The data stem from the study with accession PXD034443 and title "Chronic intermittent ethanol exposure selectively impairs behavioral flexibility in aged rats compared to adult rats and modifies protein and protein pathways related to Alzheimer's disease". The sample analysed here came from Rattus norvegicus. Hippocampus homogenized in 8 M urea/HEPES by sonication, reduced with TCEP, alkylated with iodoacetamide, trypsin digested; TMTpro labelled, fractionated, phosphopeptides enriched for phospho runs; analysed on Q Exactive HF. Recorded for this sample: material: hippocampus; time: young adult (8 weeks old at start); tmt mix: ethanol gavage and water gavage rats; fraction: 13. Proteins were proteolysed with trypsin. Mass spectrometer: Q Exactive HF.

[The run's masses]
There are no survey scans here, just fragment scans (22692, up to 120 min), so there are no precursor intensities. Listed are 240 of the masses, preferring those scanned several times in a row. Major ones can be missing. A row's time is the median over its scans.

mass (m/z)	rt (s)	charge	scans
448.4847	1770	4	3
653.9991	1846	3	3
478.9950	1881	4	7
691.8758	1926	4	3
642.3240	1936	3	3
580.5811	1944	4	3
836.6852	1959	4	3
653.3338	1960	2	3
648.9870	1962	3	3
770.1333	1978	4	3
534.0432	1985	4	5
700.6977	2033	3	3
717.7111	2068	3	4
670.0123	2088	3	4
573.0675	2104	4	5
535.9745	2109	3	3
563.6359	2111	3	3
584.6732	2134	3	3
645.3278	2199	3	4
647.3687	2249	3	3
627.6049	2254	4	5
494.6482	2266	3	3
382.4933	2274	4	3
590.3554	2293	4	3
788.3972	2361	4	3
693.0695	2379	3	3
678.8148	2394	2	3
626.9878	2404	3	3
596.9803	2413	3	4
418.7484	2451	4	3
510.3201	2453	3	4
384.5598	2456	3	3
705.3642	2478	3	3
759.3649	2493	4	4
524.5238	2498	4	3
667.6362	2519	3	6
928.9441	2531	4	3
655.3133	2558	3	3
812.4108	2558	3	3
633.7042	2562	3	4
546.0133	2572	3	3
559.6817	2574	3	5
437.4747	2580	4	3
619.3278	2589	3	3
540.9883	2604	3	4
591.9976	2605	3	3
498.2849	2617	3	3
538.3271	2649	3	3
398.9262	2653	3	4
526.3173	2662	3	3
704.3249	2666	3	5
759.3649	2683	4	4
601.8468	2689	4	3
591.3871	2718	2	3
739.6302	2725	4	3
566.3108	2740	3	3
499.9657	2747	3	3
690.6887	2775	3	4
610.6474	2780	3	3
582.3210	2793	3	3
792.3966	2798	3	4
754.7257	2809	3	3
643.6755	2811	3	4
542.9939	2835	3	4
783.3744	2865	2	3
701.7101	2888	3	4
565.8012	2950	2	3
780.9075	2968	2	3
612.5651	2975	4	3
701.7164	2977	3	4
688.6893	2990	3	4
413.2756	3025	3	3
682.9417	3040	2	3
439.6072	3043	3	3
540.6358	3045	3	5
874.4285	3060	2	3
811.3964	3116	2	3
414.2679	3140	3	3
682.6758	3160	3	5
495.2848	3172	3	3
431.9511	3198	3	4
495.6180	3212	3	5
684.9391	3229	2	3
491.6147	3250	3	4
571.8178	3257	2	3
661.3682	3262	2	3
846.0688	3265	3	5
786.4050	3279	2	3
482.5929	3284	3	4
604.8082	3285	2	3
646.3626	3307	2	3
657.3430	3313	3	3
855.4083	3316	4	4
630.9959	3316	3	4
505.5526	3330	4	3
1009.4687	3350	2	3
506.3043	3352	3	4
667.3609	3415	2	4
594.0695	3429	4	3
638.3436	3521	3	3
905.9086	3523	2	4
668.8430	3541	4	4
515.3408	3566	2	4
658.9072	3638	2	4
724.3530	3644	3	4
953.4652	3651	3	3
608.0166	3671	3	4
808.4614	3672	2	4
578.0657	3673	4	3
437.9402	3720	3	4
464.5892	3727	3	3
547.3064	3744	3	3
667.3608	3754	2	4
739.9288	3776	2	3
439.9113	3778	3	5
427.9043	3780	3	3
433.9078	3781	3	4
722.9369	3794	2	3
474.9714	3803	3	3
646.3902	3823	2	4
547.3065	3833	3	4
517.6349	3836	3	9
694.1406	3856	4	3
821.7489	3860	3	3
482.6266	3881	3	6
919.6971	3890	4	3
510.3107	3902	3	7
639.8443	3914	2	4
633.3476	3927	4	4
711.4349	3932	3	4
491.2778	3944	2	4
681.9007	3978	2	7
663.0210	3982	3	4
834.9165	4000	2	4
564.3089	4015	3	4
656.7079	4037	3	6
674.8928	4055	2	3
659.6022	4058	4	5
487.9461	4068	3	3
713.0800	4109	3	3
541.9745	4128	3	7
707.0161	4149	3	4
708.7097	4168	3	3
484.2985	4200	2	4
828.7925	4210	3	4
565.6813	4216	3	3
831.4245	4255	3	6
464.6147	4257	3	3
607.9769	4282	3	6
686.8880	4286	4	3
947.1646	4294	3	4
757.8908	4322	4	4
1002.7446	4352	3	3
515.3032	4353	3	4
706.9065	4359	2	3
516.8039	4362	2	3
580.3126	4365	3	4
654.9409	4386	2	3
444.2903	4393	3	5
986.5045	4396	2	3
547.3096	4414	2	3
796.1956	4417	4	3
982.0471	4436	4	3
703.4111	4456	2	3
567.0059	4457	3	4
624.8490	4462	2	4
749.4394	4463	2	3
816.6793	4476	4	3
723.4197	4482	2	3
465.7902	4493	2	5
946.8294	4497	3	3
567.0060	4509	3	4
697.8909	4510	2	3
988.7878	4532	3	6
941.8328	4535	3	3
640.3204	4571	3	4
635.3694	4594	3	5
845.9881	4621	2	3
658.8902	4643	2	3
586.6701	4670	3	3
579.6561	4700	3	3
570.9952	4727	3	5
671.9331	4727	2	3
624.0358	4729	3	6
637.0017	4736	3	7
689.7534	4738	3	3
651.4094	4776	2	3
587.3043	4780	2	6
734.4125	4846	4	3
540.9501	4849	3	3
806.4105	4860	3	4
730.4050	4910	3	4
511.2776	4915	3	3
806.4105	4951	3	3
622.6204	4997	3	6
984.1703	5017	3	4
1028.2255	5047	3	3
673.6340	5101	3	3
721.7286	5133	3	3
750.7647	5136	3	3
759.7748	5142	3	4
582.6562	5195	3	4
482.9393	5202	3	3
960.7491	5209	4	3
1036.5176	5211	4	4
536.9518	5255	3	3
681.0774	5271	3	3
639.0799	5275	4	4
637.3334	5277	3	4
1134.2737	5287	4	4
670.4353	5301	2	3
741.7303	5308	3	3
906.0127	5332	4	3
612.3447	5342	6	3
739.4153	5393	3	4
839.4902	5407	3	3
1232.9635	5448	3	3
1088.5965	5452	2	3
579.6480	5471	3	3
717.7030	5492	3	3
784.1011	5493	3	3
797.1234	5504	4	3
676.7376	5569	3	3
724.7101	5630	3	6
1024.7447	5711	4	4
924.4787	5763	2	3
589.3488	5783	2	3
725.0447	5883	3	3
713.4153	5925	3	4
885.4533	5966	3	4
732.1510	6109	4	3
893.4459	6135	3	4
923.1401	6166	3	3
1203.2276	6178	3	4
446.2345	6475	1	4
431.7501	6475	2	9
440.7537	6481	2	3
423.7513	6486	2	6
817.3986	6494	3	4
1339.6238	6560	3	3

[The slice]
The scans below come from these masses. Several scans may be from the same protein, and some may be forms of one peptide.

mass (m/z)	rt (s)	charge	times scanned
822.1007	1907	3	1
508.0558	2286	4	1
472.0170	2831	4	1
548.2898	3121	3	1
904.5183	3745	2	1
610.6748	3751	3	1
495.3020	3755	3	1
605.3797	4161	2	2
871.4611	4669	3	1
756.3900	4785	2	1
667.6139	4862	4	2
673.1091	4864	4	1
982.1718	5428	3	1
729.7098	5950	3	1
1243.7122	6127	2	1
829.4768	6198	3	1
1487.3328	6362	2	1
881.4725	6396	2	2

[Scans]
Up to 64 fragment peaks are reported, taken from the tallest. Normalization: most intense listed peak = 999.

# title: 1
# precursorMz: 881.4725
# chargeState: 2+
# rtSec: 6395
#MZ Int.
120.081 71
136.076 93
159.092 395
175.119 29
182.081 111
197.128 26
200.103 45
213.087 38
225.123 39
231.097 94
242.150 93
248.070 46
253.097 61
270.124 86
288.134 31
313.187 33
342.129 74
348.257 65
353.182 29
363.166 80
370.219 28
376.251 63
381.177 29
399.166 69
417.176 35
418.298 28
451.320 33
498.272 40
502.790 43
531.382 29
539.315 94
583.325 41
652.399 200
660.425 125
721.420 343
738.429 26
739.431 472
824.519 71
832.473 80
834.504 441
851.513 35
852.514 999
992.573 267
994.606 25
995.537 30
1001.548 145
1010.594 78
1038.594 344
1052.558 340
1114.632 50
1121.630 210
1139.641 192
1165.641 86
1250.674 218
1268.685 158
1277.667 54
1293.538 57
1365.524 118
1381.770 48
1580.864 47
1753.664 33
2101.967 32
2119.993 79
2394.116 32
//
What each peak is: b5 852.51; b4 739.43; b5-H2O 834.50; imm W 159.09; b6 1038.59; b4-H2O 721.42; b8-H2O 1250.67; b7-H2O 1121.63; b3 652.40; b7 1139.64; b8 1268.69; y1 182.08; b2 539.32; TE internal 231.10; LQ internal 242.15; imm Y 136.08; WT-H2O internal 270.12; y3-H2O 363.17; a6 1010.59; a5 824.52; WTE-H2O internal 399.17; a1 348.26; b1 376.25; b9 1381.77; b11 1580.86; QA internal 200.10; TE-H2O internal 213.09; WTE internal 417.18; LQA internal 313.19; WT internal 288.13; y3 381.18
Assignment: (+304.21)-AYLSIWTELQAY
Match confidence: 99%
Source protein: Adenylyl cyclase-associated protein 1 (Cap1, Q08163)

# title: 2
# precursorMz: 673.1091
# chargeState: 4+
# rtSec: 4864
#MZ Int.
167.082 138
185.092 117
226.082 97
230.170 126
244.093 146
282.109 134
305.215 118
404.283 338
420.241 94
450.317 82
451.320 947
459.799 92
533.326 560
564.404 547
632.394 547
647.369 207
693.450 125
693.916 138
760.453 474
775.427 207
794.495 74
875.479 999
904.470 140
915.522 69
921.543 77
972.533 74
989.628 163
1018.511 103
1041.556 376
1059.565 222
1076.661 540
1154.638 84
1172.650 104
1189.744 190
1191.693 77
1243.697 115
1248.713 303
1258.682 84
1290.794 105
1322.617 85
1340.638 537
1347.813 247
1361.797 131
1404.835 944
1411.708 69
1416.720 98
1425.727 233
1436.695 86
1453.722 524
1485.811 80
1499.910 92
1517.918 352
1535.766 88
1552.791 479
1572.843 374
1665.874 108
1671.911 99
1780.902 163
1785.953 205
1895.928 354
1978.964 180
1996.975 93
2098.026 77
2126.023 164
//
What each peak is: no ion series assigned
Assignment: not identified

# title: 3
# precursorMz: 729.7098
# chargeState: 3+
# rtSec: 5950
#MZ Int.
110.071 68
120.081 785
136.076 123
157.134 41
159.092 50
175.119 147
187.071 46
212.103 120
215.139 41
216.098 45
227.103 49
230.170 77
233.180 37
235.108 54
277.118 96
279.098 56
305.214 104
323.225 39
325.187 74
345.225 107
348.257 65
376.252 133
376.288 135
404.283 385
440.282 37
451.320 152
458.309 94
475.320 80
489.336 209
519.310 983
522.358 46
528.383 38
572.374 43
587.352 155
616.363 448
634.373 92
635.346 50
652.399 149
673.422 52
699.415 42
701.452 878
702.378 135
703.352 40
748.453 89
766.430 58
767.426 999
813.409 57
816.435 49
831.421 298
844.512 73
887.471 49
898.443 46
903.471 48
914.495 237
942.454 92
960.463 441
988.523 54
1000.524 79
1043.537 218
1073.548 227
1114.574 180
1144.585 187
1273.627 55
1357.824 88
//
What each peak is: b4 767.43; imm F 120.08; y8 960.46; y7 831.42; b5 914.50; y9 1073.55; b6 1043.54; b2 489.34; y10 1144.59; b7 1114.57; y5 587.35; b3 652.40; y1 175.12; y6 702.38; b1 376.25; imm Y 136.08; y3 345.23; whole tag 305.21; FE internal 277.12; y4 458.31; y8-H2O 942.45; a1 348.26; y7-H2O 813.41; YD internal 279.10; y11 1273.63
Assignment: (+304.21)-ALYDFEALEEDELGLR
Match confidence: 99%
Source protein: Adapter protein GRID (Grap2, Q3KR57)

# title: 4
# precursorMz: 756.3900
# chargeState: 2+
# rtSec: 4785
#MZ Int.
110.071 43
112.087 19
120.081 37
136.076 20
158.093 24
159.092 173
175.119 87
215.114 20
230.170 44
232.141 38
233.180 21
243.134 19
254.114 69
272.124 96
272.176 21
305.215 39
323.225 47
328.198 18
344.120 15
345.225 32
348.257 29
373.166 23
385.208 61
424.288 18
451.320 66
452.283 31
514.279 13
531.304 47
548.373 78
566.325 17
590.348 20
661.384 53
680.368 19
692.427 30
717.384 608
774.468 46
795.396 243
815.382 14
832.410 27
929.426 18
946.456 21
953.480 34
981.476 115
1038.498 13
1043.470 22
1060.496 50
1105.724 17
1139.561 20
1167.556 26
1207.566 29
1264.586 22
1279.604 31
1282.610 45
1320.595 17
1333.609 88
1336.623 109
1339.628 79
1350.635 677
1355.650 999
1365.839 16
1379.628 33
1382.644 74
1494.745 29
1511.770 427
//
What each peak is: y5 717.38; parent 1511.77; b4 795.40; imm W 159.09; b5 981.48; y1 175.12; y8 1060.50; y4 531.30; whole tag 305.22; y2 232.14; imm F 120.08; a5 953.48; y3 345.23; b1 452.28; y6 832.41; b6 1167.56; y1-NH3 158.09; y8-NH3 1043.47; y7 946.46; y2-NH3 215.11; a6 1139.56; b3 680.37; imm R-NH3 112.09; y3-NH3 328.20; a1 424.29; y7-NH3 929.43; b2 566.33; NND internal 344.12; y6-NH3 815.38; y4-NH3 514.28
Assignment: (+304.21)-FNNDWWIGR
Match confidence: 99%
Source protein: Voltage-dependent L-type calcium channel subunit beta-2 (Cacnb2, Q8VGC3)

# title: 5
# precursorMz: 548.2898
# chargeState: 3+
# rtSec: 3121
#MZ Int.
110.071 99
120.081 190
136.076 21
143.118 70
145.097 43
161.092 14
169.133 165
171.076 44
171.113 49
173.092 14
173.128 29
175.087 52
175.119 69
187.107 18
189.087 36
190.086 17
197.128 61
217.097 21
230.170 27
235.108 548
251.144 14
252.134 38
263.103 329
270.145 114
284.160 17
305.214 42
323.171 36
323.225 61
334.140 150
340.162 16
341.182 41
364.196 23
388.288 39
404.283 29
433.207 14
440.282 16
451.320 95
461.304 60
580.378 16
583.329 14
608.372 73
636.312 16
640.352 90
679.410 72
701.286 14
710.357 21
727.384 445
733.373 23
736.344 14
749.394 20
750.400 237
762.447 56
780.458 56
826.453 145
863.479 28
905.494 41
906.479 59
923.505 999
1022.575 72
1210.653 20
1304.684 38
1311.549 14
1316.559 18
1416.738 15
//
What each peak is: y9 923.51; a2 235.11; y7 727.38; b2 263.10; imm F 120.08; VP-CO internal 169.13; b3 334.14; y8 826.45; imm H 110.07; y6 640.35; y10 1022.58; AV-CO internal 143.12; y1 175.12; VP internal 197.13; y9-NH3 906.48; AV internal 171.11; ST-H2O internal 171.08; PVSG internal 341.18; y9-H2O 905.49; ST internal 189.09; y7++ 364.20; y7-NH3 710.36; y12 1210.65; VS internal 187.11; PVS internal 284.16; y5 583.33; b4 433.21; ST-CO internal 161.09
Assignment: DFAVSTVPVSGASHLR
Match confidence: 99%
Source protein: Putative hydrolase DDAH2 (Ddah2, Q6MG60)

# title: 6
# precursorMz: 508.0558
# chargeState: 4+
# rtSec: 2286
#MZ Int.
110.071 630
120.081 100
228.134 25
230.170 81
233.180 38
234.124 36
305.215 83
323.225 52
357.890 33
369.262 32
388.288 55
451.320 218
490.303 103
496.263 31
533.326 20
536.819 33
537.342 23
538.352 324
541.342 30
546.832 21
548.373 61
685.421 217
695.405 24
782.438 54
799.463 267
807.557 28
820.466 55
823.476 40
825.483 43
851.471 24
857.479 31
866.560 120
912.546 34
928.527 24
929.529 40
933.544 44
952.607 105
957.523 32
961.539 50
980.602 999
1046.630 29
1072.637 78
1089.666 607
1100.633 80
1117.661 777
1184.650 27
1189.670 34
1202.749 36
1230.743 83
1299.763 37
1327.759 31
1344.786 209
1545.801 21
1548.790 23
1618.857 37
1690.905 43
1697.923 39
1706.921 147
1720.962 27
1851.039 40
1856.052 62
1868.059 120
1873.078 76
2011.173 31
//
What each peak is: b3 980.60; b4 1117.66; imm H 110.07; a4 1089.67; y2 538.35; y4 799.46; y1 451.32; y3 685.42; b6 1344.79; b2 866.56; a3 952.61; imm F 120.08; whole tag 305.22; b5 1230.74; b4-NH3 1100.63; y4-NH3 782.44; a5 1202.75; y5 912.55; b1++ 369.26; b6-NH3 1327.76; LN internal 228.13
Assignment: (+304.21)-K(+304.21)ENHLNFSK(+304.21)
Match confidence: 99%
Source protein: Intersectin 2 (Itsn2, A0A8I6A8K6)

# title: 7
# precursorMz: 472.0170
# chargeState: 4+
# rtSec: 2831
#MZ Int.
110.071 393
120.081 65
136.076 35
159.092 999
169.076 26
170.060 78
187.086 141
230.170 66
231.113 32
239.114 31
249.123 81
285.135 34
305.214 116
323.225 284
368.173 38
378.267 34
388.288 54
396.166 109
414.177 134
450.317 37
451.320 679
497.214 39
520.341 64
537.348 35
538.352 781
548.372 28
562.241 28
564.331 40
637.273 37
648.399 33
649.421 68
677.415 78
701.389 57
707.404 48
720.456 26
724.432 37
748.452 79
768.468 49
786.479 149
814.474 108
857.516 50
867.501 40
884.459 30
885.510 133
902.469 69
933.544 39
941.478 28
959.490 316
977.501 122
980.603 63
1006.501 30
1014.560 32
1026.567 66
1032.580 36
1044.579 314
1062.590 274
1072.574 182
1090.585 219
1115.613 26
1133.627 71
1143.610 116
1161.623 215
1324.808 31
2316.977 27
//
What each peak is: imm W 159.09; y2 538.35; y1 451.32; imm H 110.07; b6-H2O 959.49; a7 1062.59; b7 1090.59; b8 1161.62; b7-H2O 1072.57; b6 977.50; b8-H2O 1143.61; whole tag 305.21; a8 1133.63; b5-H2O 902.47; imm F 120.08; y2-H2O 520.34; y3-NH3 707.40; y3 724.43; FH internal 285.14; HT internal 239.11
Assignment: (+304.21)-EFHTTGLAWSK(+304.21)
Match confidence: 99%
Source protein: Adenylyl cyclase-associated protein 1 (Cap1, Q08163)

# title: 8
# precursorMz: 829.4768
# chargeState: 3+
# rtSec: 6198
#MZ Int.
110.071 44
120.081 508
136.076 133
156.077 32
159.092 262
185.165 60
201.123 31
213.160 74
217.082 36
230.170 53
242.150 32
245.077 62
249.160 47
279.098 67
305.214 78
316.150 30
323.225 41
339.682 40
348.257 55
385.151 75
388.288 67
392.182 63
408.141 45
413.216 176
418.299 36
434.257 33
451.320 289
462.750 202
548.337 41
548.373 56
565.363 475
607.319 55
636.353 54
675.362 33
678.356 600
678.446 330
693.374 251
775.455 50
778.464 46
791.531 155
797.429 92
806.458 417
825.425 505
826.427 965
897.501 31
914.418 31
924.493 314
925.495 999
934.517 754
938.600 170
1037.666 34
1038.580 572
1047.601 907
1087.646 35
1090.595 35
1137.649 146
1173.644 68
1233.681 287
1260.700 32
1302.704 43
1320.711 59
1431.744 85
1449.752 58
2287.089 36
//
What each peak is: b7 1047.60; b6 934.52; imm F 120.08; y2 565.36; b5 806.46; y3 678.45; y1 451.32; b8 1233.68; imm W 159.09; b4 693.37; y5 938.60; y4 791.53; b10-H2O 1431.74; whole tag 305.21; b9 1320.71; b10 1449.75; b3 636.35; a5 778.46; b9-H2O 1302.70; y2-NH3 548.34; SE internal 217.08; y6 1037.67; b1 434.26; b4-H2O 675.36; IQ internal 242.15; SEV internal 316.15
Assignment: (+304.21)-ETTGIQIWSEVFLINK(+304.21)
Match confidence: 99%
Source protein: Atlastin-1 (Atl1, Q6PST4)

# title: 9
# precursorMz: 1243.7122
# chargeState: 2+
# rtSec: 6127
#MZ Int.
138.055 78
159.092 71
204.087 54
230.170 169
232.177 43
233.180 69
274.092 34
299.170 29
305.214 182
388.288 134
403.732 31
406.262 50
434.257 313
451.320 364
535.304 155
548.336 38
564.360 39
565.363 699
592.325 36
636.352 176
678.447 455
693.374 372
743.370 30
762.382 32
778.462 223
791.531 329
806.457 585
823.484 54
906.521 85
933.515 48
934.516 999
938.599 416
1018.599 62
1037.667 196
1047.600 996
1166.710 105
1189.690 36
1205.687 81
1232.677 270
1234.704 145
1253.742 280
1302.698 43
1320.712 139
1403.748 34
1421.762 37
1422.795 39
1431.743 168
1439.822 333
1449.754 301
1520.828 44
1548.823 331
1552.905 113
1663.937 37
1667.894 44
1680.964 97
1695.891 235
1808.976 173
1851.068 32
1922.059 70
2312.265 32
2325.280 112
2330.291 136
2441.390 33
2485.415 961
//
The same neutral mass as scan 8, at another charge. The peaks in common include scan 8's b9, b10, y1, y2, y3, y4, y5 and y6.
What each peak is: b6 934.52; b7 1047.60; y2 565.36; b5 806.46; y3 678.45; y5 938.60; b4 693.37; y1 451.32; y9 1439.82; b11 1548.82; y4 791.53; b1 434.26; b10 1449.75; y8 1253.74; b12 1695.89; a5 778.46; y6 1037.67; whole tag 305.21; b3 636.35; b13 1808.98; b10-H2O 1431.74; b2 535.30; parent-H2O++ 1234.70; b9 1320.71; y10 1552.91; y7 1166.71; y11 1680.96; a6 906.52; imm W 159.09; b14 1922.06; a1 406.26; a11 1520.83; a12 1667.89; b9-H2O 1302.70; y9-NH3 1422.80; y2-NH3 548.34; a10 1421.76; y11-NH3 1663.94; y13 1851.07; GIQ internal 299.17
Assignment: (+304.21)-ETTGIQIWSEVFLINK(+304.21)
Match confidence: 99%
Source protein: Atlastin-1 (Atl1, Q6PST4)

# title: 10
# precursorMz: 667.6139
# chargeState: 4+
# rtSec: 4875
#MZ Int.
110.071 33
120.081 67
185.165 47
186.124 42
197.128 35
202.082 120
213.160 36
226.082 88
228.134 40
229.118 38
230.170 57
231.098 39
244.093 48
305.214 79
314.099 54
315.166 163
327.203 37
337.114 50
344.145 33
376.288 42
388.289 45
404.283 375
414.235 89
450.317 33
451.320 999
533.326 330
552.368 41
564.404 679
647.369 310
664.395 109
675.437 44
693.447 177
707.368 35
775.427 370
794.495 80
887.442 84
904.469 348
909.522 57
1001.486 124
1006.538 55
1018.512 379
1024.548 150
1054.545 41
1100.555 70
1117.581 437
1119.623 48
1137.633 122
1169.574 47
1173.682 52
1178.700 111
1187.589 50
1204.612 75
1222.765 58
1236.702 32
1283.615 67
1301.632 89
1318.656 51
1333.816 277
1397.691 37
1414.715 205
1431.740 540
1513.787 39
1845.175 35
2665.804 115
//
What each peak is: y1 451.32; y2 564.40; b10 1431.74; b7 1117.58; b6 1018.51; b1 404.28; b4 775.43; b5 904.47; b2 533.33; b3 647.37; b10-NH3 1414.72; y3 693.45; SNL internal 315.17; y6 1024.55; b6-NH3 1001.49; y7 1137.63; SN internal 202.08; VSNL internal 414.24; b9-NH3 1301.63; EN-H2O internal 226.08; b5-NH3 887.44; y4 794.50; whole tag 305.21; b8 1204.61; b7-NH3 1100.56; y5 909.52; y6-H2O 1006.54; b9 1318.66; b8-NH3 1187.59; EN internal 244.09; y7-H2O 1119.62; LV-CO internal 185.17; y3-H2O 675.44; a1 376.29; NL internal 228.13; b11-NH3 1513.79; TE internal 231.10; ID internal 229.12; NLV internal 327.20; LV internal 213.16; IDD internal 344.15; y8 1236.70
Assignment: (+304.21)-VENQENVSNLVIDDTELK(+304.21)
Match confidence: 99%
Source protein: Adenylyl cyclase-associated protein 1 (Cap1, Q08163)

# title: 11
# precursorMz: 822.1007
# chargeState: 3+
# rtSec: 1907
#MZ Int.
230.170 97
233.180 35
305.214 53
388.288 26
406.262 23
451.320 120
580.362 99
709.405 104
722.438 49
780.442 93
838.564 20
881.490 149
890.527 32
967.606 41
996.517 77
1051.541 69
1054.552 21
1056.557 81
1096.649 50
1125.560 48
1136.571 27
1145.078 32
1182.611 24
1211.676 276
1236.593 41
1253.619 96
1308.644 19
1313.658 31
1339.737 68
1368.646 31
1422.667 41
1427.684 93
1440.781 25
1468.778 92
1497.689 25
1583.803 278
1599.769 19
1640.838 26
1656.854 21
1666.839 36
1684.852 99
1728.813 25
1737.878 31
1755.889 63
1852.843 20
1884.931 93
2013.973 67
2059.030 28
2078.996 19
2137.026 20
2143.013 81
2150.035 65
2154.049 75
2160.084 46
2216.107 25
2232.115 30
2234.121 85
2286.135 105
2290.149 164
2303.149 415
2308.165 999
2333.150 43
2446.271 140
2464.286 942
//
What each peak is: parent 2464.29; b8 1583.80; b5 1211.68; y5 881.49; y1 451.32; y3 709.41; b9 1684.85; y2 580.36; y8 1253.62; b11 1884.93; y4 780.44; b7 1468.78; y6 996.52; b6 1339.74; b12 2013.97; b10 1755.89; whole tag 305.21; b4 1096.65; y7 1125.56; y8-NH3 1236.59; b3 967.61; b9-H2O 1666.84; b10-H2O 1737.88; y9 1368.65; y12 2059.03; a7 1440.78; y10 1497.69; b1 406.26; a9 1656.85; b2 838.56
Assignment: (+304.21)-TK(+304.21)EEDQEDTAEEK(+304.21)
Match confidence: 99%
Source protein: Vacuolar protein sorting 13 homolog C (Vps13c, A0A8I5ZMR7)

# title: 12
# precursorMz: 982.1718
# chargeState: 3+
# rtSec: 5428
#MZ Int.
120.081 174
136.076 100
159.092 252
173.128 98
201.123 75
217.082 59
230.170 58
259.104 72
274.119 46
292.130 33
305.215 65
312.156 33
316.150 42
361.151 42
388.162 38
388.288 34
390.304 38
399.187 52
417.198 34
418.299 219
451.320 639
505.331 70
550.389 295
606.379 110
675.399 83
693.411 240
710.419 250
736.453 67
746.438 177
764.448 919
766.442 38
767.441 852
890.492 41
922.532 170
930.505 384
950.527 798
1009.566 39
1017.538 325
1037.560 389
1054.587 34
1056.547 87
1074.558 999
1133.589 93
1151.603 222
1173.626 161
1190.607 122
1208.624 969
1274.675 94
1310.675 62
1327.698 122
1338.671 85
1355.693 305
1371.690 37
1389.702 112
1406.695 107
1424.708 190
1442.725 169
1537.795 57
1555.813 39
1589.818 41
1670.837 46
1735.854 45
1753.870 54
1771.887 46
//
What each peak is: y7 1074.56; b9 1208.62; b5 764.45; y4 767.44; b6 950.53; y1 451.32; b7 1037.56; y5 930.51; y6 1017.54; b10 1355.69; y2 550.39; imm W 159.09; y3 710.42; b4 693.41; b8 1151.60; b1 418.30; b11-H2O 1424.71; b5-H2O 746.44; imm F 120.08; a6 922.53; b11 1442.73; y8 1173.63; a10 1327.70; b9-H2O 1190.61; y10 1389.70; b3 606.38; imm Y 136.08; SL-CO internal 173.13; y9 1274.68; b8-H2O 1133.59; y7-H2O 1056.55; b10-NH3 1338.67; b4-H2O 675.40; SL internal 201.12; SNG internal 259.10; b2 505.33; a5 736.45; whole tag 305.22; DT internal 217.08; b12-H2O 1537.80; b14-H2O 1753.87; b14 1771.89; WS internal 274.12; b13 1670.84; SLD internal 316.15; y12 1589.82; a7 1009.57; b12 1555.81; a1 390.30; WSN internal 388.16; y10-H2O 1371.69; SLDT internal 417.20; GFS internal 292.13
Assignment: (+304.21)-ISTSAWSNGFSLDTVGSYGC(+57.02)VK(+304.21)
Match confidence: 99%
Source protein: Vacuolar protein sorting 13 homolog C (Vps13c, A0A8I5ZMR7)

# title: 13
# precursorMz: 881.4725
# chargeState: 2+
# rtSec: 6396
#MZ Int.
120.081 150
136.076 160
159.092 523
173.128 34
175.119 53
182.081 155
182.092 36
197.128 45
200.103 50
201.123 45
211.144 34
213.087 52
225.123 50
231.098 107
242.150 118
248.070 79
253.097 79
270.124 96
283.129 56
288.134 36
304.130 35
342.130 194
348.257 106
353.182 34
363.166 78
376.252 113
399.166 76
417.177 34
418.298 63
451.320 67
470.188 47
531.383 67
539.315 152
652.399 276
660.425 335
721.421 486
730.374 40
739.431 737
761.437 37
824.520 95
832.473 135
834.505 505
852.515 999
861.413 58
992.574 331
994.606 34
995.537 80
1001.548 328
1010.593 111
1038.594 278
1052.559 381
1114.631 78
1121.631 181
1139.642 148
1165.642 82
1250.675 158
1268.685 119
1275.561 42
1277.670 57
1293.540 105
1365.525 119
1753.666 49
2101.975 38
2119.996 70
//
Same precursor as scan 1 and at about the same time. Shared peaks include that scan's b2, b3, b4, b5, b6, b7, b8 and y1.
What each peak is: b5 852.52; b4 739.43; imm W 159.09; b5-H2O 834.51; b4-H2O 721.42; b6 1038.59; b3 652.40; b7-H2O 1121.63; imm Y 136.08; b8-H2O 1250.68; y1 182.08; b2 539.32; b7 1139.64; b8 1268.69; LQ internal 242.15; b1 376.25; a6 1010.59; TE internal 231.10; a1 348.26; WT-H2O internal 270.12; a5 824.52; y3-H2O 363.17; WTE-H2O internal 399.17; TE-H2O internal 213.09; QA internal 200.10; LS internal 201.12; WT internal 288.13; LS-CO internal 173.13; WTE internal 417.18
Assignment: (+304.21)-AYLSIWTELQAY
Match confidence: 99%
Source protein: Adenylyl cyclase-associated protein 1 (Cap1, Q08163)

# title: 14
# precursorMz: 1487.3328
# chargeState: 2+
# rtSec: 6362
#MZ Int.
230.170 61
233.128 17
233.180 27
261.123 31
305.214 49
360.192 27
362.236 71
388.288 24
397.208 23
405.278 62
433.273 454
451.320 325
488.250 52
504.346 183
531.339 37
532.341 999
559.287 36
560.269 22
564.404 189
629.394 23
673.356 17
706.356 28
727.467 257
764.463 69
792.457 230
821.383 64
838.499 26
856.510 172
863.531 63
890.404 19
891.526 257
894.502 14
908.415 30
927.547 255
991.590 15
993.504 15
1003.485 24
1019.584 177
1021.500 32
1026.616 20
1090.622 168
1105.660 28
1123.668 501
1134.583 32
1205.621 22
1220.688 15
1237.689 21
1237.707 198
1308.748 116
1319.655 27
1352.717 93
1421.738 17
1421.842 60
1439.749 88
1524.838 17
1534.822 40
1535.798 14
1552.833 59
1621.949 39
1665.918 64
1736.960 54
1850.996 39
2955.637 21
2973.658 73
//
What each peak is: b3 532.34; y7 1123.67; b2 433.27; y1 451.32; y3 727.47; b6 891.53; y5 927.55; b5 792.46; y8 1237.71; y2 564.40; a3 504.35; b7 1019.58; y4 856.51; b8 1090.62; y9 1308.75; b10 1352.72; b11 1439.75; parent 2973.66; b1 362.24; a5 764.46; b13 1665.92; a6 863.53; a2 405.28; y10 1421.84; b12 1552.83; b14 1736.96; PYVQ internal 488.25; whole tag 305.21; b12-H2O 1534.82; b15 1851.00; y12 1621.95; PYVQA internal 559.29; PY internal 261.12; y7-H2O 1105.66; PYVQAF internal 706.36; VPY internal 360.19; y4-H2O 838.50; PVAE internal 397.21; b4 629.39; PVAEY internal 560.27; b9 1237.69; y6 1026.62; a12 1524.84; PVAEYL internal 673.36; PY-CO internal 233.13; b11-H2O 1421.74; a7 991.59; b12-NH3 1535.80
Assignment: (+304.21)-GAVPYVQAFDSLLANPVAEYLK(+304.21)
Match confidence: 99%
Source protein: Adenylyl cyclase-associated protein 1 (Cap1, Q08163)

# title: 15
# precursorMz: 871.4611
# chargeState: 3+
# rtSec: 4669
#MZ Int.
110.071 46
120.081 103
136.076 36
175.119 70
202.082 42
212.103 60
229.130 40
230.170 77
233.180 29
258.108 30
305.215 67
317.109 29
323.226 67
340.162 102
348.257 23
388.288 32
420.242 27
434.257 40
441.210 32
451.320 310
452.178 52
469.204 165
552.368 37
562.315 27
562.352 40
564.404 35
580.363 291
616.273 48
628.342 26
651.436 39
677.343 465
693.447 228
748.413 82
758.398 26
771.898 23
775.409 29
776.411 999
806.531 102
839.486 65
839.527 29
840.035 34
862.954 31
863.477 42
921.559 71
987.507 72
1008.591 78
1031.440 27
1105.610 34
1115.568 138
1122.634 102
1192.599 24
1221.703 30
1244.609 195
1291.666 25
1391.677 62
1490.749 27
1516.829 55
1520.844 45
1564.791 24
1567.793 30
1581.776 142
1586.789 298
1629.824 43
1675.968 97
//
What each peak is: b4 776.41; b3 677.34; y1 451.32; b11-H2O 1586.79; y2 580.36; y3 693.45; b8 1244.61; PNQE internal 469.20; b7 1115.57; imm F 120.08; y7 1122.63; PNQ internal 340.16; y4 806.53; a4 748.41; y6 1008.59; b6 987.51; y5 921.56; whole tag 305.22; b9 1391.68; PN internal 212.10; PNQEF internal 616.27; NS internal 202.08; y2-H2O 562.35; b1 434.26; y7-NH3 1105.61; QE internal 258.11; y8 1221.70; NSD internal 317.11; b2 562.32; b10 1490.75; b4-H2O 758.40
Assignment: (+304.21)-EQDVPNQEFVNSDLLEK(+304.21)
Match confidence: 99%
Source protein: Arylamine N-acetyltransferase 1 (Nat1, P50297)

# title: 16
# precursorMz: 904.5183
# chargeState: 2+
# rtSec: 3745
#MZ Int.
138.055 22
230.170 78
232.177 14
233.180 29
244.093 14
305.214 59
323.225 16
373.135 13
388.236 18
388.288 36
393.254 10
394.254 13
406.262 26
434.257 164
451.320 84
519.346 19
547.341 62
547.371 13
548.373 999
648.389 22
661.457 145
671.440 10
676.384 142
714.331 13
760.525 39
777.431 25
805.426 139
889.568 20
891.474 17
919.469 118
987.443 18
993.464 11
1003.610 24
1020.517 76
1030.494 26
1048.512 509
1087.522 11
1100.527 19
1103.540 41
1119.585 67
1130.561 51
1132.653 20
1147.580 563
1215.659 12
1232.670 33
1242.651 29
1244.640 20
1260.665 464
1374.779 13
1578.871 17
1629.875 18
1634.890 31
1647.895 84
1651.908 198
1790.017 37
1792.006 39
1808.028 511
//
What each peak is: y2 548.37; b7 1147.58; parent 1808.03; b6 1048.51; b8 1260.67; b1 434.26; y3 661.46; b3 676.38; b4 805.43; b5 919.47; y1 451.32; a6 1020.52; a7 1119.59; b2 547.34; whole tag 305.21; b7-NH3 1130.56; y4 760.53; a8 1232.67; b8-H2O 1242.65; a1 406.26; b6-H2O 1030.49; a4 777.43; y6 1003.61; a3 648.39; y5 889.57; y7 1132.65; a2 519.35; a5 891.47; EN internal 244.09; EEN internal 373.14; y9 1374.78
Assignment: (+304.21)-ELEENEVIPK(+304.21)
Match confidence: 99%
Source protein: Syndecan-4 (Sdc4, P34901)

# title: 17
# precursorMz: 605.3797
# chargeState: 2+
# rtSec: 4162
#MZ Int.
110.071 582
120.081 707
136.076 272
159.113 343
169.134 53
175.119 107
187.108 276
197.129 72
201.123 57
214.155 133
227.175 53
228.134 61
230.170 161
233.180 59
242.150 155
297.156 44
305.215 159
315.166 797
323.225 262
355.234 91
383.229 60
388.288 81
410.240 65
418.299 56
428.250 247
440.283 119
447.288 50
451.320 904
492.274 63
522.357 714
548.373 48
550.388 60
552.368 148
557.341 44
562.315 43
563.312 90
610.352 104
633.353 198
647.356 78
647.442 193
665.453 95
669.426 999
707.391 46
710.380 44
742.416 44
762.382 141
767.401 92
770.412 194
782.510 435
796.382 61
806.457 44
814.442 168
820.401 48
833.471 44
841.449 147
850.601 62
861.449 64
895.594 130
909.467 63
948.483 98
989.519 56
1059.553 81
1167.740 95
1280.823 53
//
What each peak is: y3 669.43; y1 451.32; b3 315.17; y2 522.36; imm F 120.08; y4 782.51; a2 159.11; b2 187.11; b4 428.25; whole tag 305.22; QL internal 242.15; QL-CO internal 214.16; y5 895.59; QLL internal 355.23; b4-H2O 410.24; VQ internal 228.13; LL internal 227.18; b7-NH3 742.42; b3-H2O 297.16
Assignment: SVQLLFAK(+304.21)
Match confidence: 99%
Source protein: Vacuolar protein sorting 13 homolog C (Vps13c, A0A8I5ZMR7)

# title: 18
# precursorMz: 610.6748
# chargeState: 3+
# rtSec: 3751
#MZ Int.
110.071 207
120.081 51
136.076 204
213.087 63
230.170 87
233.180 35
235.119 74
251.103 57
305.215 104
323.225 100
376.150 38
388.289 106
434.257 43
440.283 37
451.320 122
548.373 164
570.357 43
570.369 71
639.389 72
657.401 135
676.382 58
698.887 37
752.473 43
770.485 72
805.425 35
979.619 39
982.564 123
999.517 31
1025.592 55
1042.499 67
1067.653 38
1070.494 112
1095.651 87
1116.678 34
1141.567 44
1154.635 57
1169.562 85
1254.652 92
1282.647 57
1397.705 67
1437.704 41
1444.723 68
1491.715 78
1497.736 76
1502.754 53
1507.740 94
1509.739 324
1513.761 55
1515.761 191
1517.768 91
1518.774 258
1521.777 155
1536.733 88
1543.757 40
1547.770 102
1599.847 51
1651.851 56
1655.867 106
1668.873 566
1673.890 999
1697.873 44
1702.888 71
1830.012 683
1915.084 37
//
What each peak is: parent 1830.01; y2 548.37; y1 451.32; b6 1070.49; whole tag 305.22; a8 1254.65; b7 1169.56; a6 1042.50; b3 676.38; b8 1282.65; y7 1154.64; y6 1025.59; a7 1141.57; b1 434.26; y9++ 698.89; b4 805.43
Assignment: (+304.21)-ELEENEVIPK(+304.21) with a sodium ion in place of a proton (+21.982 Da) (unlocalised)
Match confidence: 40%
Alternatives: anything else [60%]
Source protein: Syndecan-4 (Sdc4, P34901), if the peptide is right

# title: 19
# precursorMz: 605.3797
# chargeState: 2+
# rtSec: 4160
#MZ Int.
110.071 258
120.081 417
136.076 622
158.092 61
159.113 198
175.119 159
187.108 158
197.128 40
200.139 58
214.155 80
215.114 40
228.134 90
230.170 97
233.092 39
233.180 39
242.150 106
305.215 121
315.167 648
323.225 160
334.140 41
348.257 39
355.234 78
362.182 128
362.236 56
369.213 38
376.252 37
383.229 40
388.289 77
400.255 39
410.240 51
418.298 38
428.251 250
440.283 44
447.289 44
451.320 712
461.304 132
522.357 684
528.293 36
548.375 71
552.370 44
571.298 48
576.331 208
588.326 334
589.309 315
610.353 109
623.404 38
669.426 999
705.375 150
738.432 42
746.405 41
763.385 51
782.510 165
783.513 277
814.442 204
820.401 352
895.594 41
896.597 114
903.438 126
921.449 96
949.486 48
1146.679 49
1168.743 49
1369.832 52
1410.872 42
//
Same precursor as scan 17 and at about the same time. The peaks in common include scan 17's b2, b3, b4, y1, y2, y3, y4 and y5.
What each peak is: y3 669.43; y1 451.32; y2 522.36; b3 315.17; imm F 120.08; b4 428.25; a2 159.11; y4 782.51; b2 187.11; whole tag 305.22; QL internal 242.15; VQ internal 228.13; QL-CO internal 214.16; QLL internal 355.23; VQ-CO internal 200.14; b4-H2O 410.24; y5 895.59; a4 400.26
Assignment: SVQLLFAK(+304.21)
Match confidence: 99%
Source protein: Vacuolar protein sorting 13 homolog C (Vps13c, A0A8I5ZMR7)

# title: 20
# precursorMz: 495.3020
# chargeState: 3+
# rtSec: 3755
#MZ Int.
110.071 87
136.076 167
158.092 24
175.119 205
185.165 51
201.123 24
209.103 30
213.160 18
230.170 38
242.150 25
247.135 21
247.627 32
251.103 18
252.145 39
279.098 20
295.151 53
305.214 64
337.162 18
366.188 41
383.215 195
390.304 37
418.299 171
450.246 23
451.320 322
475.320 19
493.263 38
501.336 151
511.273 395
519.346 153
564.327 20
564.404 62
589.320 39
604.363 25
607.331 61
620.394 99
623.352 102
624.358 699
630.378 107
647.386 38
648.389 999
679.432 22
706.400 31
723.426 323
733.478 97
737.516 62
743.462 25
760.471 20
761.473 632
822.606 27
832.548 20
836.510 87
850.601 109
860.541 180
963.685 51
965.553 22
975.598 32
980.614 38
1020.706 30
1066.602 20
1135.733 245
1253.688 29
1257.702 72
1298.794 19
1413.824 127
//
What each peak is: b3 648.39; y5 624.36; b4 761.47; y4 511.27; y6 723.43; y1 175.12; y3 383.22; b5 860.54; b1 418.30; b2 519.35; b2-H2O 501.34; b3-H2O 630.38; a3 620.39; a4 733.48; imm H 110.07; y7 836.51; whole tag 305.21; y5-NH3 607.33; y2-NH3 295.15; LV-CO internal 185.17; y3-NH3 366.19; y4-H2O 493.26; a1 390.30; y4-NH3++ 247.63; y6-NH3 706.40; AH internal 209.10; LQ internal 242.15; b4-H2O 743.46; y1-NH3 158.09; LQAH internal 450.25; y8 965.55; a5 832.55; y9 1066.60; QAH internal 337.16; LV internal 213.16
Assignment: (+304.21)-LTELVLQAHR
Match confidence: 99%
Source protein: Ras-related protein Rab-15 (Rab15, P35289)

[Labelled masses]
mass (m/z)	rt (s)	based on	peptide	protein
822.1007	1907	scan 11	(+304.21)-TK(+304.21)EEDQEDTAEEK(+304.21)	Vps13c
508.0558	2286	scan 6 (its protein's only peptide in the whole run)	(+304.21)-K(+304.21)ENHLNFSK(+304.21)	Itsn2 (rests on one peptide)
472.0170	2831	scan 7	(+304.21)-EFHTTGLAWSK(+304.21)	Cap1
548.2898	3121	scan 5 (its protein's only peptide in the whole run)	DFAVSTVPVSGASHLR	Ddah2 (rests on one peptide)
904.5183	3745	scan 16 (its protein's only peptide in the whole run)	(+304.21)-ELEENEVIPK(+304.21)	Sdc4 (rests on one peptide)
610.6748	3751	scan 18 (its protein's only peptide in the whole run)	(+304.21)-ELEENEVIPK(+304.21) with a sodium ion in place of a proton (+21.982 Da) (unlocalised) (only a guess)	Sdc4, if the peptide is right (rests on one peptide)
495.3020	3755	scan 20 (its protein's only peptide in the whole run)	(+304.21)-LTELVLQAHR	Rab15 (rests on one peptide)
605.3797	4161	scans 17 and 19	SVQLLFAK(+304.21)	Vps13c
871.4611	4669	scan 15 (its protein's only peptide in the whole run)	(+304.21)-EQDVPNQEFVNSDLLEK(+304.21)	Nat1 (rests on one peptide)
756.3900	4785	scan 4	(+304.21)-FNNDWWIGR	Cacnb2
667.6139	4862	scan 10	(+304.21)-VENQENVSNLVIDDTELK(+304.21)	Cap1
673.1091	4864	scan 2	not assigned	-
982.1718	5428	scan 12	(+304.21)-ISTSAWSNGFSLDTVGSYGC(+57.02)VK(+304.21)	Vps13c
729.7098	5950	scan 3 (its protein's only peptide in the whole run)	(+304.21)-ALYDFEALEEDELGLR	Grap2 (rests on one peptide)
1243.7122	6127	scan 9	(+304.21)-ETTGIQIWSEVFLINK(+304.21)	Atl1
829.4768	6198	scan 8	(+304.21)-ETTGIQIWSEVFLINK(+304.21)	Atl1
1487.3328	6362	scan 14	(+304.21)-GAVPYVQAFDSLLANPVAEYLK(+304.21)	Cap1
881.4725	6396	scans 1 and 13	(+304.21)-AYLSIWTELQAY	Cap1

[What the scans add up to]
- Scans 1, 7, 10, 13 and 14: 4 peptides of Adenylyl cyclase-associated protein 1 (Cap1, Q08163). These scans cover residues 38-59, 184-195, 198-208 and 330-347 of its 474 residues.
- Scans 11, 12, 17 and 19: 3 peptides of Vacuolar protein sorting 13 homolog C (Vps13c, A0A8I5ZMR7). These scans cover residues 731-738, 2195-2207 and 2792-2813 of its 3718 residues.